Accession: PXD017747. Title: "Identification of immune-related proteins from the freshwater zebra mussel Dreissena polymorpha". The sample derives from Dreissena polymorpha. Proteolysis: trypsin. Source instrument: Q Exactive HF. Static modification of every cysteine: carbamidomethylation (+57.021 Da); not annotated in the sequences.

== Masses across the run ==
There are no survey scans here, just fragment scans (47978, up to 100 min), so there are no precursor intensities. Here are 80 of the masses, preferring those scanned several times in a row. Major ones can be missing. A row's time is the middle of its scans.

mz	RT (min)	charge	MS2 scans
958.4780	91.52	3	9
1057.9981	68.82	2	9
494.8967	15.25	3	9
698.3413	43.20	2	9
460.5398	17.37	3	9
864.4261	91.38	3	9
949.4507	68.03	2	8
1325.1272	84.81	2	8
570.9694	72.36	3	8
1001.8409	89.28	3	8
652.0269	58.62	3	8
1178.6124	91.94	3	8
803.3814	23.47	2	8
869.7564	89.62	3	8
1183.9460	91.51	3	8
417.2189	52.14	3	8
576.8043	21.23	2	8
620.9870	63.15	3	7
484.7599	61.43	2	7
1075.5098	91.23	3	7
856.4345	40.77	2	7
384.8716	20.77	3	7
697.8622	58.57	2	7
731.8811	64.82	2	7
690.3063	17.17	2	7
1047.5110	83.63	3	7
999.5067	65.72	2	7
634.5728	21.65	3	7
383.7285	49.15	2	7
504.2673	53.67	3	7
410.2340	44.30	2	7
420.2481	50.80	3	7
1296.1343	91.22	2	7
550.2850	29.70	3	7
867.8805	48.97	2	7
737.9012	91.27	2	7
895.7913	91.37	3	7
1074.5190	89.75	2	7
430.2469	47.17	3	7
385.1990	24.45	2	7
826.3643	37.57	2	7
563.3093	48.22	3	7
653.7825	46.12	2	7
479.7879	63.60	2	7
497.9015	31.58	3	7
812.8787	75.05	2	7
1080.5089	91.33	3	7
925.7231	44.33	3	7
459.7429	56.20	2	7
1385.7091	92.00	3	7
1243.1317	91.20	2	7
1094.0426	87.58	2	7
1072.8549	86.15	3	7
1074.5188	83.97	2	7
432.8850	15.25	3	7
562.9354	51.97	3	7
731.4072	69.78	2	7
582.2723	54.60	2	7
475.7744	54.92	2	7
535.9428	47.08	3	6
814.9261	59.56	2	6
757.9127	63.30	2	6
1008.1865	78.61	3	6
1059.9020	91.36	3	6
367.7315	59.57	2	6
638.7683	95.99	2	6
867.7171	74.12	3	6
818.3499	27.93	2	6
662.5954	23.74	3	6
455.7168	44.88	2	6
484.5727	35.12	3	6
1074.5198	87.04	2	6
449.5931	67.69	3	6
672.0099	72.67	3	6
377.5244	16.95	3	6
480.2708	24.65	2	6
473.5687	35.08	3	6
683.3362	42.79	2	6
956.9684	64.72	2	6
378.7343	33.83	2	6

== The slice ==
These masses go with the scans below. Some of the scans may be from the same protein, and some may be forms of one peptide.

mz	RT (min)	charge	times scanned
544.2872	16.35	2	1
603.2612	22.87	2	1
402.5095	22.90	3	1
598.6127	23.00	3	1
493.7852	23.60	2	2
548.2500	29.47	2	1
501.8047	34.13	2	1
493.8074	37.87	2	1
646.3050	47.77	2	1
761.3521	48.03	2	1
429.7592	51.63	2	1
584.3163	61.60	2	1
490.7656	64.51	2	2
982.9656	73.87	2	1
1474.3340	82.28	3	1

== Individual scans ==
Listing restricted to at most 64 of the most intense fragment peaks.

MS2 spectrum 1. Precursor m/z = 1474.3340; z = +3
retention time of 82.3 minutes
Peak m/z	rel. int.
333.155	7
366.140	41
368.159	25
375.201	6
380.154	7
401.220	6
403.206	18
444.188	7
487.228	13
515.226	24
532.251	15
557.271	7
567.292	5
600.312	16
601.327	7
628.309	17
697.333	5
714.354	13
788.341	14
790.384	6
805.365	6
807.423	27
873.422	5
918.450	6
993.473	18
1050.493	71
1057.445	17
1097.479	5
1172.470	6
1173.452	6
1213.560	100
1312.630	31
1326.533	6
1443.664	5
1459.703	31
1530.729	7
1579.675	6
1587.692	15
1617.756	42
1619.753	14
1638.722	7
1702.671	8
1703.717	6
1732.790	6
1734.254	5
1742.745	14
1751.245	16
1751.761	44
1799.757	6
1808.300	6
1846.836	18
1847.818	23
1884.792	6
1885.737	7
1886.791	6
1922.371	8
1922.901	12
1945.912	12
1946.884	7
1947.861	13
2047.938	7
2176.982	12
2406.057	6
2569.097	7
Match: GAAANFLCLPETPEWGHYNDETVN[+0.9840]DSAFVYGGEYQLNNR with an M+1 precursor - medium, 80% / GAAANFLCLPETPEWGHYN[+0.9840]DETVNDSAFVYGGEYQLNNR with an M+1 precursor - very low, 10%
Ion assignments, assuming the first: internal ANF (333.155); b5-NH3 (368.159); internal NFL (375.201); y3 (403.206); b6-NH3 (515.226); b6 (532.251); b7-NH3 (628.309); b8-NH3 (788.341); y6-NH3 (790.384); b8 (805.365); b9 (918.450); y8 (993.473); y9 (1050.493); y10 (1213.560); y11 (1312.630); y12 (1459.703); y13 (1530.729); y27-NH3^2 (1579.675); y14 (1617.756); y28^2 (1638.722); y15 (1732.790); b32-NH3^2 (1734.254); b32^2 (1742.745); y30^2 (1751.761); y31^2 (1808.300); y16 (1847.818); y17 (1946.884); y18 (2047.938); y19 (2176.982); y21 (2406.057); y22 (2569.097)

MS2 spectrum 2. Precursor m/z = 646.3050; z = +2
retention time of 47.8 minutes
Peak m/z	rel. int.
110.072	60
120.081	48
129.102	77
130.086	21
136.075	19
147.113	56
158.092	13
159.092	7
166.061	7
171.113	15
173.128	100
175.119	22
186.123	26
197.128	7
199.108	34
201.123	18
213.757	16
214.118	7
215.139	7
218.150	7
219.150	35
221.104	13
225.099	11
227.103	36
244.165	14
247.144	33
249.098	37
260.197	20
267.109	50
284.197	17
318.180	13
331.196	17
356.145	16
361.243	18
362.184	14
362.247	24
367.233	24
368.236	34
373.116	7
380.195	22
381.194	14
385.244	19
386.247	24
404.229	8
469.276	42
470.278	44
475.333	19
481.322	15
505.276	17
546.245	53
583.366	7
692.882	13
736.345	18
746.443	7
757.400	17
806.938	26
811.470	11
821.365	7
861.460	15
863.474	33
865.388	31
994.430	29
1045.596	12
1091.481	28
Match: SLPEECATWAK - high, 99%
Ion assignments: y1-H2O (129.102); y1-NH3 (130.086); y1 (147.113); immonium W (159.092); a2 (173.128); b2 (201.123); y2 (218.150); internal PEE (356.145); y3 (404.229); y4 (505.276); y9^2 (546.245); y6 (736.345); y7 (865.388); y8 (994.430); y9 (1091.481)

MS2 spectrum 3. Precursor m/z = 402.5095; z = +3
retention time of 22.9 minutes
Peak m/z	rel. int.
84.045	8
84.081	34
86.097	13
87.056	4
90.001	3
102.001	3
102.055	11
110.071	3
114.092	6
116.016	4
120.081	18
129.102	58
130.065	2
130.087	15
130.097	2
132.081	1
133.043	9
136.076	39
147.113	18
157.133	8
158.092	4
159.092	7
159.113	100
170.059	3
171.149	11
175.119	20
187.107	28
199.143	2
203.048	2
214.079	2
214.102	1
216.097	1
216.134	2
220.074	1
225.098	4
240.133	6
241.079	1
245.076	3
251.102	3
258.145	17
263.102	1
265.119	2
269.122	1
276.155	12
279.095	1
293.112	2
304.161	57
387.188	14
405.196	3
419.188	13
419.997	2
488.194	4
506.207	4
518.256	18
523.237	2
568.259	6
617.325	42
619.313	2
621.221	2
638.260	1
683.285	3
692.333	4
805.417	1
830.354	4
Match: CSKFDYEEK - high, 99%
Ion assignments: immonium E-H2O (84.045); immonium K-NH3 (84.081); immonium E (102.055); immonium F (120.081); y1-H2O (129.102); y1-NH3 (130.087); a1 (133.043); immonium Y (136.076); y1 (147.113); a2 (220.074); y2-H2O (258.145); y2 (276.155); y3-H2O (387.188); y3 (405.196); b4-NH3 (506.207); b4 (523.237); y4 (568.259); b5 (638.260); y5 (683.285); y6 (830.354)

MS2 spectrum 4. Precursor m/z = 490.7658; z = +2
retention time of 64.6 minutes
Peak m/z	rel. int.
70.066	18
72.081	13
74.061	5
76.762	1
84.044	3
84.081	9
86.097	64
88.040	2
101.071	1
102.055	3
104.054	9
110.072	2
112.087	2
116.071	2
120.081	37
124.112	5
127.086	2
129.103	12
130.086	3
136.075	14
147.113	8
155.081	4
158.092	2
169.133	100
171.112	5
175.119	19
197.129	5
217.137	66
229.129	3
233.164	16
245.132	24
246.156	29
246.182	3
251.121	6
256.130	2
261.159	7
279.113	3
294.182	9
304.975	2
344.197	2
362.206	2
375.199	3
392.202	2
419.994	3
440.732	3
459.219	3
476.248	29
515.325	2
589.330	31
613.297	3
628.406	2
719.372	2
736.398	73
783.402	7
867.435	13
Match: LMFLTEAR - high, 99%
Ion assignments: immonium T (74.061); immonium E-H2O (84.044); immonium L/I (86.097); immonium E (102.055); immonium M (104.054); immonium R-NH3 (112.087); immonium F (120.081); y1-NH3 (158.092); y1 (175.119); a2 (217.137); y2-NH3 (229.129); internal FL-CO (233.164); b2 (245.132); y2 (246.156); internal MF-CO (251.121); internal FL (261.159); internal MF (279.113); internal FLT-H2O (344.197); internal FLT (362.206); y3 (375.199); b3 (392.202); y4-NH3 (459.219); y4 (476.248); y5 (589.330); y6-NH3 (719.372); y6 (736.398); y7 (867.435)

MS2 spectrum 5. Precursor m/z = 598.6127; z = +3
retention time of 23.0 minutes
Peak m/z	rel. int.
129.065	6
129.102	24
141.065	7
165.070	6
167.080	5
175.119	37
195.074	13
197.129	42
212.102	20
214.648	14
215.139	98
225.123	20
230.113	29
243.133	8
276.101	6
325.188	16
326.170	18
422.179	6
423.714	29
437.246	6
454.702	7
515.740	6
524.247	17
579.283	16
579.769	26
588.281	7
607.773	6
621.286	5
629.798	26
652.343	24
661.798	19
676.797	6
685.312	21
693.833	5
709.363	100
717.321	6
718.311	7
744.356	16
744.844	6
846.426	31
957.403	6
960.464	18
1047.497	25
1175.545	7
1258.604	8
Match: ELTQM[+15.9949]QSNHGGGTYVR - high, 99%
Ion assignments: y1 (175.119); internal TQ-H2O (212.102); a2 (215.139); b2-H2O (225.123); internal TQ (230.113); b2 (243.133); internal QM[+15.9949] (276.101); b3-H2O (326.170); y8^2 (423.714); y3 (437.246); y10-NH3^2 (515.740); y10^2 (524.247); y11-H2O^2 (579.283); y11-NH3^2 (579.769); y11^2 (588.281); y12-CH4SO^2 (629.798); y6 (652.343); y12^2 (661.798); y7 (709.363); y13-NH3^2 (717.321); y8 (846.426); y9 (960.464); y10 (1047.497); y11 (1175.545)

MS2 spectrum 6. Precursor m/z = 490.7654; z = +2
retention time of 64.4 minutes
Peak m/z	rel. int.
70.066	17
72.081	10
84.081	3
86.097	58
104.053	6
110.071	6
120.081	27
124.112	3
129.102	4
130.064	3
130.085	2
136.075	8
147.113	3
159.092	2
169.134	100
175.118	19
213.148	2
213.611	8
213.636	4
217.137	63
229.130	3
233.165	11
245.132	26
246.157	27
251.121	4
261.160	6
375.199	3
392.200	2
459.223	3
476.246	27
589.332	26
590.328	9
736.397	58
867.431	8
Same precursor as scan 4 and at about the same time. The peaks in common include that scan's b3, y1, y2, y3, y4, y5, y6 and y7.
Match: LMFLTEAR - high, 99%
Ion assignments: immonium L/I (86.097); immonium M (104.053); immonium F (120.081); y1 (175.118); a2 (217.137); y2-NH3 (229.130); internal FL-CO (233.165); b2 (245.132); y2 (246.157); internal FL (261.160); y3 (375.199); b3 (392.200); y4-NH3 (459.223); y4 (476.246); y5 (589.332); y6 (736.397); y7 (867.431)

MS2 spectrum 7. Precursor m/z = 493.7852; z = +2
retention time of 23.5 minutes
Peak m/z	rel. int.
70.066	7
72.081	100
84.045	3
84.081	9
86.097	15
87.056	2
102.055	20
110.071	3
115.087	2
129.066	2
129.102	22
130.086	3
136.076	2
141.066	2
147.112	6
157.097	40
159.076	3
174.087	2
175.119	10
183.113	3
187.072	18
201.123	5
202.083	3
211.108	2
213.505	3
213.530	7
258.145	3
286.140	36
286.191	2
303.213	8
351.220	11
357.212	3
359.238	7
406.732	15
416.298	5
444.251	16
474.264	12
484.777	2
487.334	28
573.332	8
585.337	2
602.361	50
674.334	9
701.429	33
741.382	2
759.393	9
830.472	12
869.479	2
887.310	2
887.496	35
Match: VGEVDAIRK - high, 99%
Ion assignments: immonium V (72.081); immonium E-H2O (84.045); immonium K-NH3 (84.081); immonium L/I (86.097); immonium E (102.055); a2 (129.102); y1-NH3 (130.086); y1 (147.112); b2 (157.097); internal GE-CO (159.076); internal GE (187.072); a3 (258.145); b3 (286.140); y2-NH3 (286.191); y2 (303.213); y6^2 (351.220); y7-H2O^2 (406.732); y3 (416.298); y8^2 (444.251); precursor-H2O^2 (484.777); y4 (487.334); y5-NH3 (585.337); y5 (602.361); y6 (701.429); y7 (830.472); y8-H2O (869.479); y8 (887.496)

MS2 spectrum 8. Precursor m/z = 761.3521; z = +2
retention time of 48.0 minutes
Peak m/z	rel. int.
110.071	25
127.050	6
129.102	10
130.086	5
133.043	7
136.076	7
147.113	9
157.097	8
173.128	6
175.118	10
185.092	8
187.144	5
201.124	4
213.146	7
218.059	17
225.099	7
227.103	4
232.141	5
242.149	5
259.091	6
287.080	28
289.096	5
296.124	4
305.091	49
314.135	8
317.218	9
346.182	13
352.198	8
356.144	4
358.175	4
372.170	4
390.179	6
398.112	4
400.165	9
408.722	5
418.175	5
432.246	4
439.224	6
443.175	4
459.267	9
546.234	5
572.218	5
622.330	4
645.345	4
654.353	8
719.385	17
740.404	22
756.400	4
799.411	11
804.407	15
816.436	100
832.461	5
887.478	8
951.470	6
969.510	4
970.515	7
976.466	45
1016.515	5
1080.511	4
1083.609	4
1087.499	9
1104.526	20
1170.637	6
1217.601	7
Match: CGSLQCPPYINGR - high, 99%
Ion assignments: a1 (133.043); immonium Y (136.076); internal SL-CO (173.128); y1 (175.118); internal SL (201.124); b2 (218.059); y2 (232.141); internal LQ (242.149); b3-H2O (287.080); internal QC (289.096); b3 (305.091); y3 (346.182); internal PPY (358.175); a4 (390.179); b4-H2O (400.165); y7^2 (408.722); b4 (418.175); y4 (459.267); b5 (546.234); y5 (622.330); y6 (719.385); y7-NH3 (799.411); y7 (816.436); y8 (976.466); y9-NH3 (1087.499); y9 (1104.526); y10 (1217.601)
Probably mixed in: TLHSIHGMIVDGLK/2 at m/z 760.92, with y1 (147.113); y3 (317.218); b3 (352.198); y4 (432.246); y8 (832.461)

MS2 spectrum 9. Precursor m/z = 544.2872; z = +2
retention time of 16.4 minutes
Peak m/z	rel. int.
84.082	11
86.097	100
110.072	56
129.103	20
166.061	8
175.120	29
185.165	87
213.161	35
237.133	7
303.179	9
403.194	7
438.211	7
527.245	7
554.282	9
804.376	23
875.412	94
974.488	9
Match: IVASYNHQR - high, 99%
Ion assignments: immonium L/I (86.097); immonium H (110.072); y1 (175.120); a2 (185.165); b2 (213.161); y2 (303.179); y7^2 (438.211); y4 (554.282); y6 (804.376); y7 (875.412); y8 (974.488)

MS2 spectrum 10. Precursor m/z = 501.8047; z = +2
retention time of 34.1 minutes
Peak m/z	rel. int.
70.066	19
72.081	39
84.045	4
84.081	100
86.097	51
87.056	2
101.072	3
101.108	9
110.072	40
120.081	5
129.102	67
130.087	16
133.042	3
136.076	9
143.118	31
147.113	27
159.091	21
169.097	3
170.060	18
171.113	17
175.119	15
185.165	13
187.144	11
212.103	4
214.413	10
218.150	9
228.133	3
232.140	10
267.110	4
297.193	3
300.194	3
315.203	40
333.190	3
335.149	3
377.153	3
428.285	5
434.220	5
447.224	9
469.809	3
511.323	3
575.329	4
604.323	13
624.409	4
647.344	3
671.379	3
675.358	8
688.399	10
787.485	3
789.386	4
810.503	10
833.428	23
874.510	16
Match: KSVLM[+15.9949]IPAK - high, 99%
Ion assignments: immonium P (70.066); immonium V (72.081); immonium K-NH3 (84.081); immonium L/I (86.097); a1 (101.108); y1-H2O (129.102); y1-NH3 (130.087); y1 (147.113); y2 (218.150); b3-H2O (297.193); internal SVL (300.194); b3 (315.203); b4 (428.285); internal SVLM[+15.9949] (447.224); precursor-CH4SO^2 (469.809); y5-CH4SO (511.323); b5 (575.329); y6-CH4SO (624.409); b6-NH3 (671.379); b6 (688.399); y7 (787.485); y8-CH4SO (810.503); y8 (874.510)

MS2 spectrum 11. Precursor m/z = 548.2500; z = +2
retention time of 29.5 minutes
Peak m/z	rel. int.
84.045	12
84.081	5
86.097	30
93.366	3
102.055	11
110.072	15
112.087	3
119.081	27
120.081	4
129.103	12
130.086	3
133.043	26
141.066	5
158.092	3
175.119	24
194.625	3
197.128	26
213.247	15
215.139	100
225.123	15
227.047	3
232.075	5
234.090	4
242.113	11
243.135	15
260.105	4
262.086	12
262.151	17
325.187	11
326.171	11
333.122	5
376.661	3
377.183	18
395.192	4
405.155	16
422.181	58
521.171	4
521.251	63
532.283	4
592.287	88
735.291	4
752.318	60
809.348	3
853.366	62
Match: ELTCAVCSR - high, 99%
Ion assignments: immonium E-H2O (84.045); immonium L/I (86.097); a1 (102.055); immonium R-NH3 (112.087); immonium C(cam) (133.043); y1-NH3 (158.092); y1 (175.119); a2 (215.139); b2-H2O (225.123); internal CA (232.075); internal TC-CO (234.090); b2 (243.135); internal VC (260.105); internal TC (262.086); y2 (262.151); b3-H2O (326.171); internal TCA (333.122); y6^2 (376.661); y3-NH3 (405.155); y3 (422.181); y4 (521.251); y5 (592.287); y6-NH3 (735.291); y6 (752.318); y7 (853.366)

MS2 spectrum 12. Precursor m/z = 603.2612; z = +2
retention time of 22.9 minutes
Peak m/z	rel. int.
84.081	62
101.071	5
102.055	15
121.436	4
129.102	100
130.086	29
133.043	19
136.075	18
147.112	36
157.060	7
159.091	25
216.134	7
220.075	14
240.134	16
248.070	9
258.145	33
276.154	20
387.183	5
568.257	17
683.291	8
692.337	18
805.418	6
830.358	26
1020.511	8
The same neutral mass as scan 3, in a different charge state and at about the same time. The peaks in common include that scan's y1, y2, y4, y5 and y6.
Match: CSKFDYEEK - high, 99%
Ion assignments: immonium K-NH3 (84.081); immonium E (102.055); y1-H2O (129.102); y1-NH3 (130.086); a1 (133.043); immonium Y (136.075); y1 (147.112); internal SK (216.134); a2 (220.075); b2 (248.070); y2-H2O (258.145); y2 (276.154); y3-H2O (387.183); y4 (568.257); y5 (683.291); y6 (830.358)

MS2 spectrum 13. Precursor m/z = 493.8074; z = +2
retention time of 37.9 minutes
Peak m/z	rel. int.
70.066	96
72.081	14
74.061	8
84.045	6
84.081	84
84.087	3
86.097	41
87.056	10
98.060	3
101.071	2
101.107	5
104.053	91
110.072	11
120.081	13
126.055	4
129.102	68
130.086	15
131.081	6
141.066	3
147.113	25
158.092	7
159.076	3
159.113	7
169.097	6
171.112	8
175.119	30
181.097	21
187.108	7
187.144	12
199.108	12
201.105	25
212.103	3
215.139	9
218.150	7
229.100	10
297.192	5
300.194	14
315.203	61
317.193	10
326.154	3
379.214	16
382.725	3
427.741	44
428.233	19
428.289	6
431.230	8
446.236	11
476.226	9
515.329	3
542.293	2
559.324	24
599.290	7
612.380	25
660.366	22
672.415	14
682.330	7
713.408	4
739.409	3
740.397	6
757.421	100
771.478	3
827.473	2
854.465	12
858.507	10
Against scan 10, the neutral mass is about 15.99 Da lighter. Recurring here: scan 10's b3, b4, y1 and y2. Shifted by that mass: scan 10's b5 to 559.324, b6 to 672.415, y7 to 771.478, y8 to 858.507.
Match: KSVLMIPAK - high, 99%
Ion assignments: immonium P (70.066); immonium V (72.081); immonium K-NH3 (84.081); immonium L/I (86.097); a1 (101.107); immonium M (104.053); y1-H2O (129.102); y1-NH3 (130.086); y1 (147.113); b2-NH3 (199.108); y2 (218.150); b3-H2O (297.192); internal SVL (300.194); b3 (315.203); b4 (428.289); internal SVLM (431.230); b5-NH3 (542.293); b5 (559.324); b6 (672.415); y7 (771.478); y8 (858.507)
Probably mixed in: MPPTIEAAR/2 at m/z 493.26, with y1 (175.119); b2 (229.100); y3 (317.193); b3 (326.154); y4 (446.236); y6 (660.366); y7 (757.421)

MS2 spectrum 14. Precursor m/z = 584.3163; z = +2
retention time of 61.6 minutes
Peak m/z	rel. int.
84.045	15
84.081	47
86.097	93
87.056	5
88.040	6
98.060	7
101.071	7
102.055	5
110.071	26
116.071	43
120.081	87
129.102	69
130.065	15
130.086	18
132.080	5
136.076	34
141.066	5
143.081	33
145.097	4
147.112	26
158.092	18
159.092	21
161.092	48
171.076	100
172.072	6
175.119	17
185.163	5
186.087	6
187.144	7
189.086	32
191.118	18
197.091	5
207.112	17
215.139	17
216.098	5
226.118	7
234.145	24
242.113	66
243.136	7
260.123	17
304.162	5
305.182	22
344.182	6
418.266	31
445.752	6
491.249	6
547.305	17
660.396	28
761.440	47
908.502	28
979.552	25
Match: STAFTLEIASK - high, 99%
Ion assignments: immonium E-H2O (84.045); immonium K-NH3 (84.081); immonium L/I (86.097); immonium E (102.055); immonium F (120.081); y1-H2O (129.102); y1-NH3 (130.086); y1 (147.112); a2 (161.092); b2-H2O (171.076); internal TL-CO (187.144); b2 (189.086); internal TL (215.139); y2 (234.145); b3-H2O (242.113); internal LE (243.136); b3 (260.123); y3 (305.182); internal TLE (344.182); y4 (418.266); y8-H2O^2 (445.752); internal FTLE (491.249); y5 (547.305); y6 (660.396); y7 (761.440); y8 (908.502); y9 (979.552)

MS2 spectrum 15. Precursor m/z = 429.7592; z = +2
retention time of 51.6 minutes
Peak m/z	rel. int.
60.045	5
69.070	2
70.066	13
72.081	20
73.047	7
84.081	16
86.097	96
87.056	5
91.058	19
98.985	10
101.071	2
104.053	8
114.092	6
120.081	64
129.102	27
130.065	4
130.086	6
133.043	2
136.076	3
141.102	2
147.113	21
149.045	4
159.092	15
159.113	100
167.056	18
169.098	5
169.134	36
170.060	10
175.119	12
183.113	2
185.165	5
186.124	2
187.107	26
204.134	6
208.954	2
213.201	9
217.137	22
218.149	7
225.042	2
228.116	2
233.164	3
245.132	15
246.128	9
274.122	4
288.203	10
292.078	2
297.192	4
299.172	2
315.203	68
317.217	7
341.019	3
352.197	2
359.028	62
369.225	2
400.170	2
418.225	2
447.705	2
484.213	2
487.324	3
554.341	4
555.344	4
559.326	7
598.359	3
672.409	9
Compared with scan 13, this peptide measures about 128.10 Da lighter. Shared peaks include scan 13's y1 and y2. Shifted by that mass: scan 13's b3 to 187.107 (b2 here).
Match: SVLMIPAK - medium, 75%
Ion assignments: a1 (60.045); immonium P (70.066); immonium V (72.081); immonium K-NH3 (84.081); immonium L/I (86.097); immonium M (104.053); y1-H2O (129.102); y1-NH3 (130.086); y1 (147.113); a2 (159.113); b2-H2O (169.098); b2 (187.107); internal LM-CO (217.137); y2 (218.149); internal LM (245.132); y3-H2O (297.192); y3 (315.203); y5 (559.326); y6 (672.409)

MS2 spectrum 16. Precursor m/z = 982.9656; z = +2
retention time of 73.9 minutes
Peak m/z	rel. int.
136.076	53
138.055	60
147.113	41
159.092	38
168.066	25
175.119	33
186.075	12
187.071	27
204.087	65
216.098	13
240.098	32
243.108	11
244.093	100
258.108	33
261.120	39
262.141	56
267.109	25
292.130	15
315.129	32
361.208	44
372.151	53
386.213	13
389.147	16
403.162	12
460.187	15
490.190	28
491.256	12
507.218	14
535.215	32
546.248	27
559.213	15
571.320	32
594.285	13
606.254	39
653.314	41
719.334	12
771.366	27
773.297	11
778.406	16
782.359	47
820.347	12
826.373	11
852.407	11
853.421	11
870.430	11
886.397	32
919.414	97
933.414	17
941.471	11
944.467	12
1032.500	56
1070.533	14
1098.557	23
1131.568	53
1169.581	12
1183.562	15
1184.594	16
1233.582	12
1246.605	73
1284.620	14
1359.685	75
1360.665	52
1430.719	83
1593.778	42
Match: GGEQYALDVIHEYEVDK - medium, 75%
Ion assignments: immonium Y (136.076); y1 (147.113); internal GE (187.071); a3 (216.098); internal EQ-H2O (240.098); b3 (244.093); internal EQ (258.108); y2 (262.141); internal HE (267.109); internal QY (292.130); internal GEQ (315.129); y3 (361.208); b4 (372.151); a5 (507.218); b5 (535.215); internal HEYE (559.213); b6 (606.254); y5 (653.314); b7 (719.334); y6 (782.359); b15^2 (852.407); y7 (919.414); y8 (1032.500); y9 (1131.568); b11 (1183.562); y10 (1246.605); y11 (1359.685); y12 (1430.719); y13 (1593.778)

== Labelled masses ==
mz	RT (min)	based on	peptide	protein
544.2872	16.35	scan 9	IVASYNHQR	EF-hand domain-containing protein (A0A9D4M6Z6)
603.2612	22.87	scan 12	CSKFDYEEK	Short-chain collagen C4-like (A0A9D4JKG3)
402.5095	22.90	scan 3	CSKFDYEEK	Short-chain collagen C4-like (A0A9D4JKG3)
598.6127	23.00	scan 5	ELTQM[+15.9949]QSNHGGGTYVR	Short-chain collagen C4-like (A0A9D4JKG3)
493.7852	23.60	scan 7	VGEVDAIRK	Short-chain collagen C4-like (A0A9D4JKG3)
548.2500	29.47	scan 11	ELTCAVCSR	Short-chain collagen C4-like (A0A9D4JKG3)
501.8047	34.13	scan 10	KSVLM[+15.9949]IPAK	Short-chain collagen C4-like (A0A9D4JKG3)
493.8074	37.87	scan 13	KSVLMIPAK	Short-chain collagen C4-like (A0A9D4JKG3)
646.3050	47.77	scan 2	SLPEECATWAK	EF-hand domain-containing protein (A0A9D4M6Z6)
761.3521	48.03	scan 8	CGSLQCPPYINGR	Short-chain collagen C4-like (A0A9D4JKG3)
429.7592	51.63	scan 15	SVLMIPAK (uncertain)	Short-chain collagen C4-like (A0A9D4JKG3), if the peptide is right
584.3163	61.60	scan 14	STAFTLEIASK	EF-hand domain-containing protein (A0A9D4M6Z6)
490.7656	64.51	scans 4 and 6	LMFLTEAR	Short-chain collagen C4-like (A0A9D4JKG3)
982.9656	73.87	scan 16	GGEQYALDVIHEYEVDK (uncertain)	-
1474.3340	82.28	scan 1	GAAANFLCLPETPEWGHYNDETVN[+0.9840]DSAFVYGGEYQLNNR with an M+1 precursor (uncertain)	Short-chain collagen C4-like (A0A9D4JKG3)

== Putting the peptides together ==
- Scans 1, 3, 4, 5, 6, 7, 8, 10, 11, 12 and 13: 8 peptides of Short-chain collagen C4-like (DPMN_140526, A0A9D4JKG3). These scans cover residues 21-29, 48-72, 100-138, 163-171 and 220-249 of its 249 residues. Scan 15 may belong here too.
- Scans 2, 9 and 14: 3 peptides of EF-hand domain-containing protein (DPMN_034142, A0A9D4M6Z6). These scans cover residues 71-79, 219-229 and 383-393 of its 558 residues.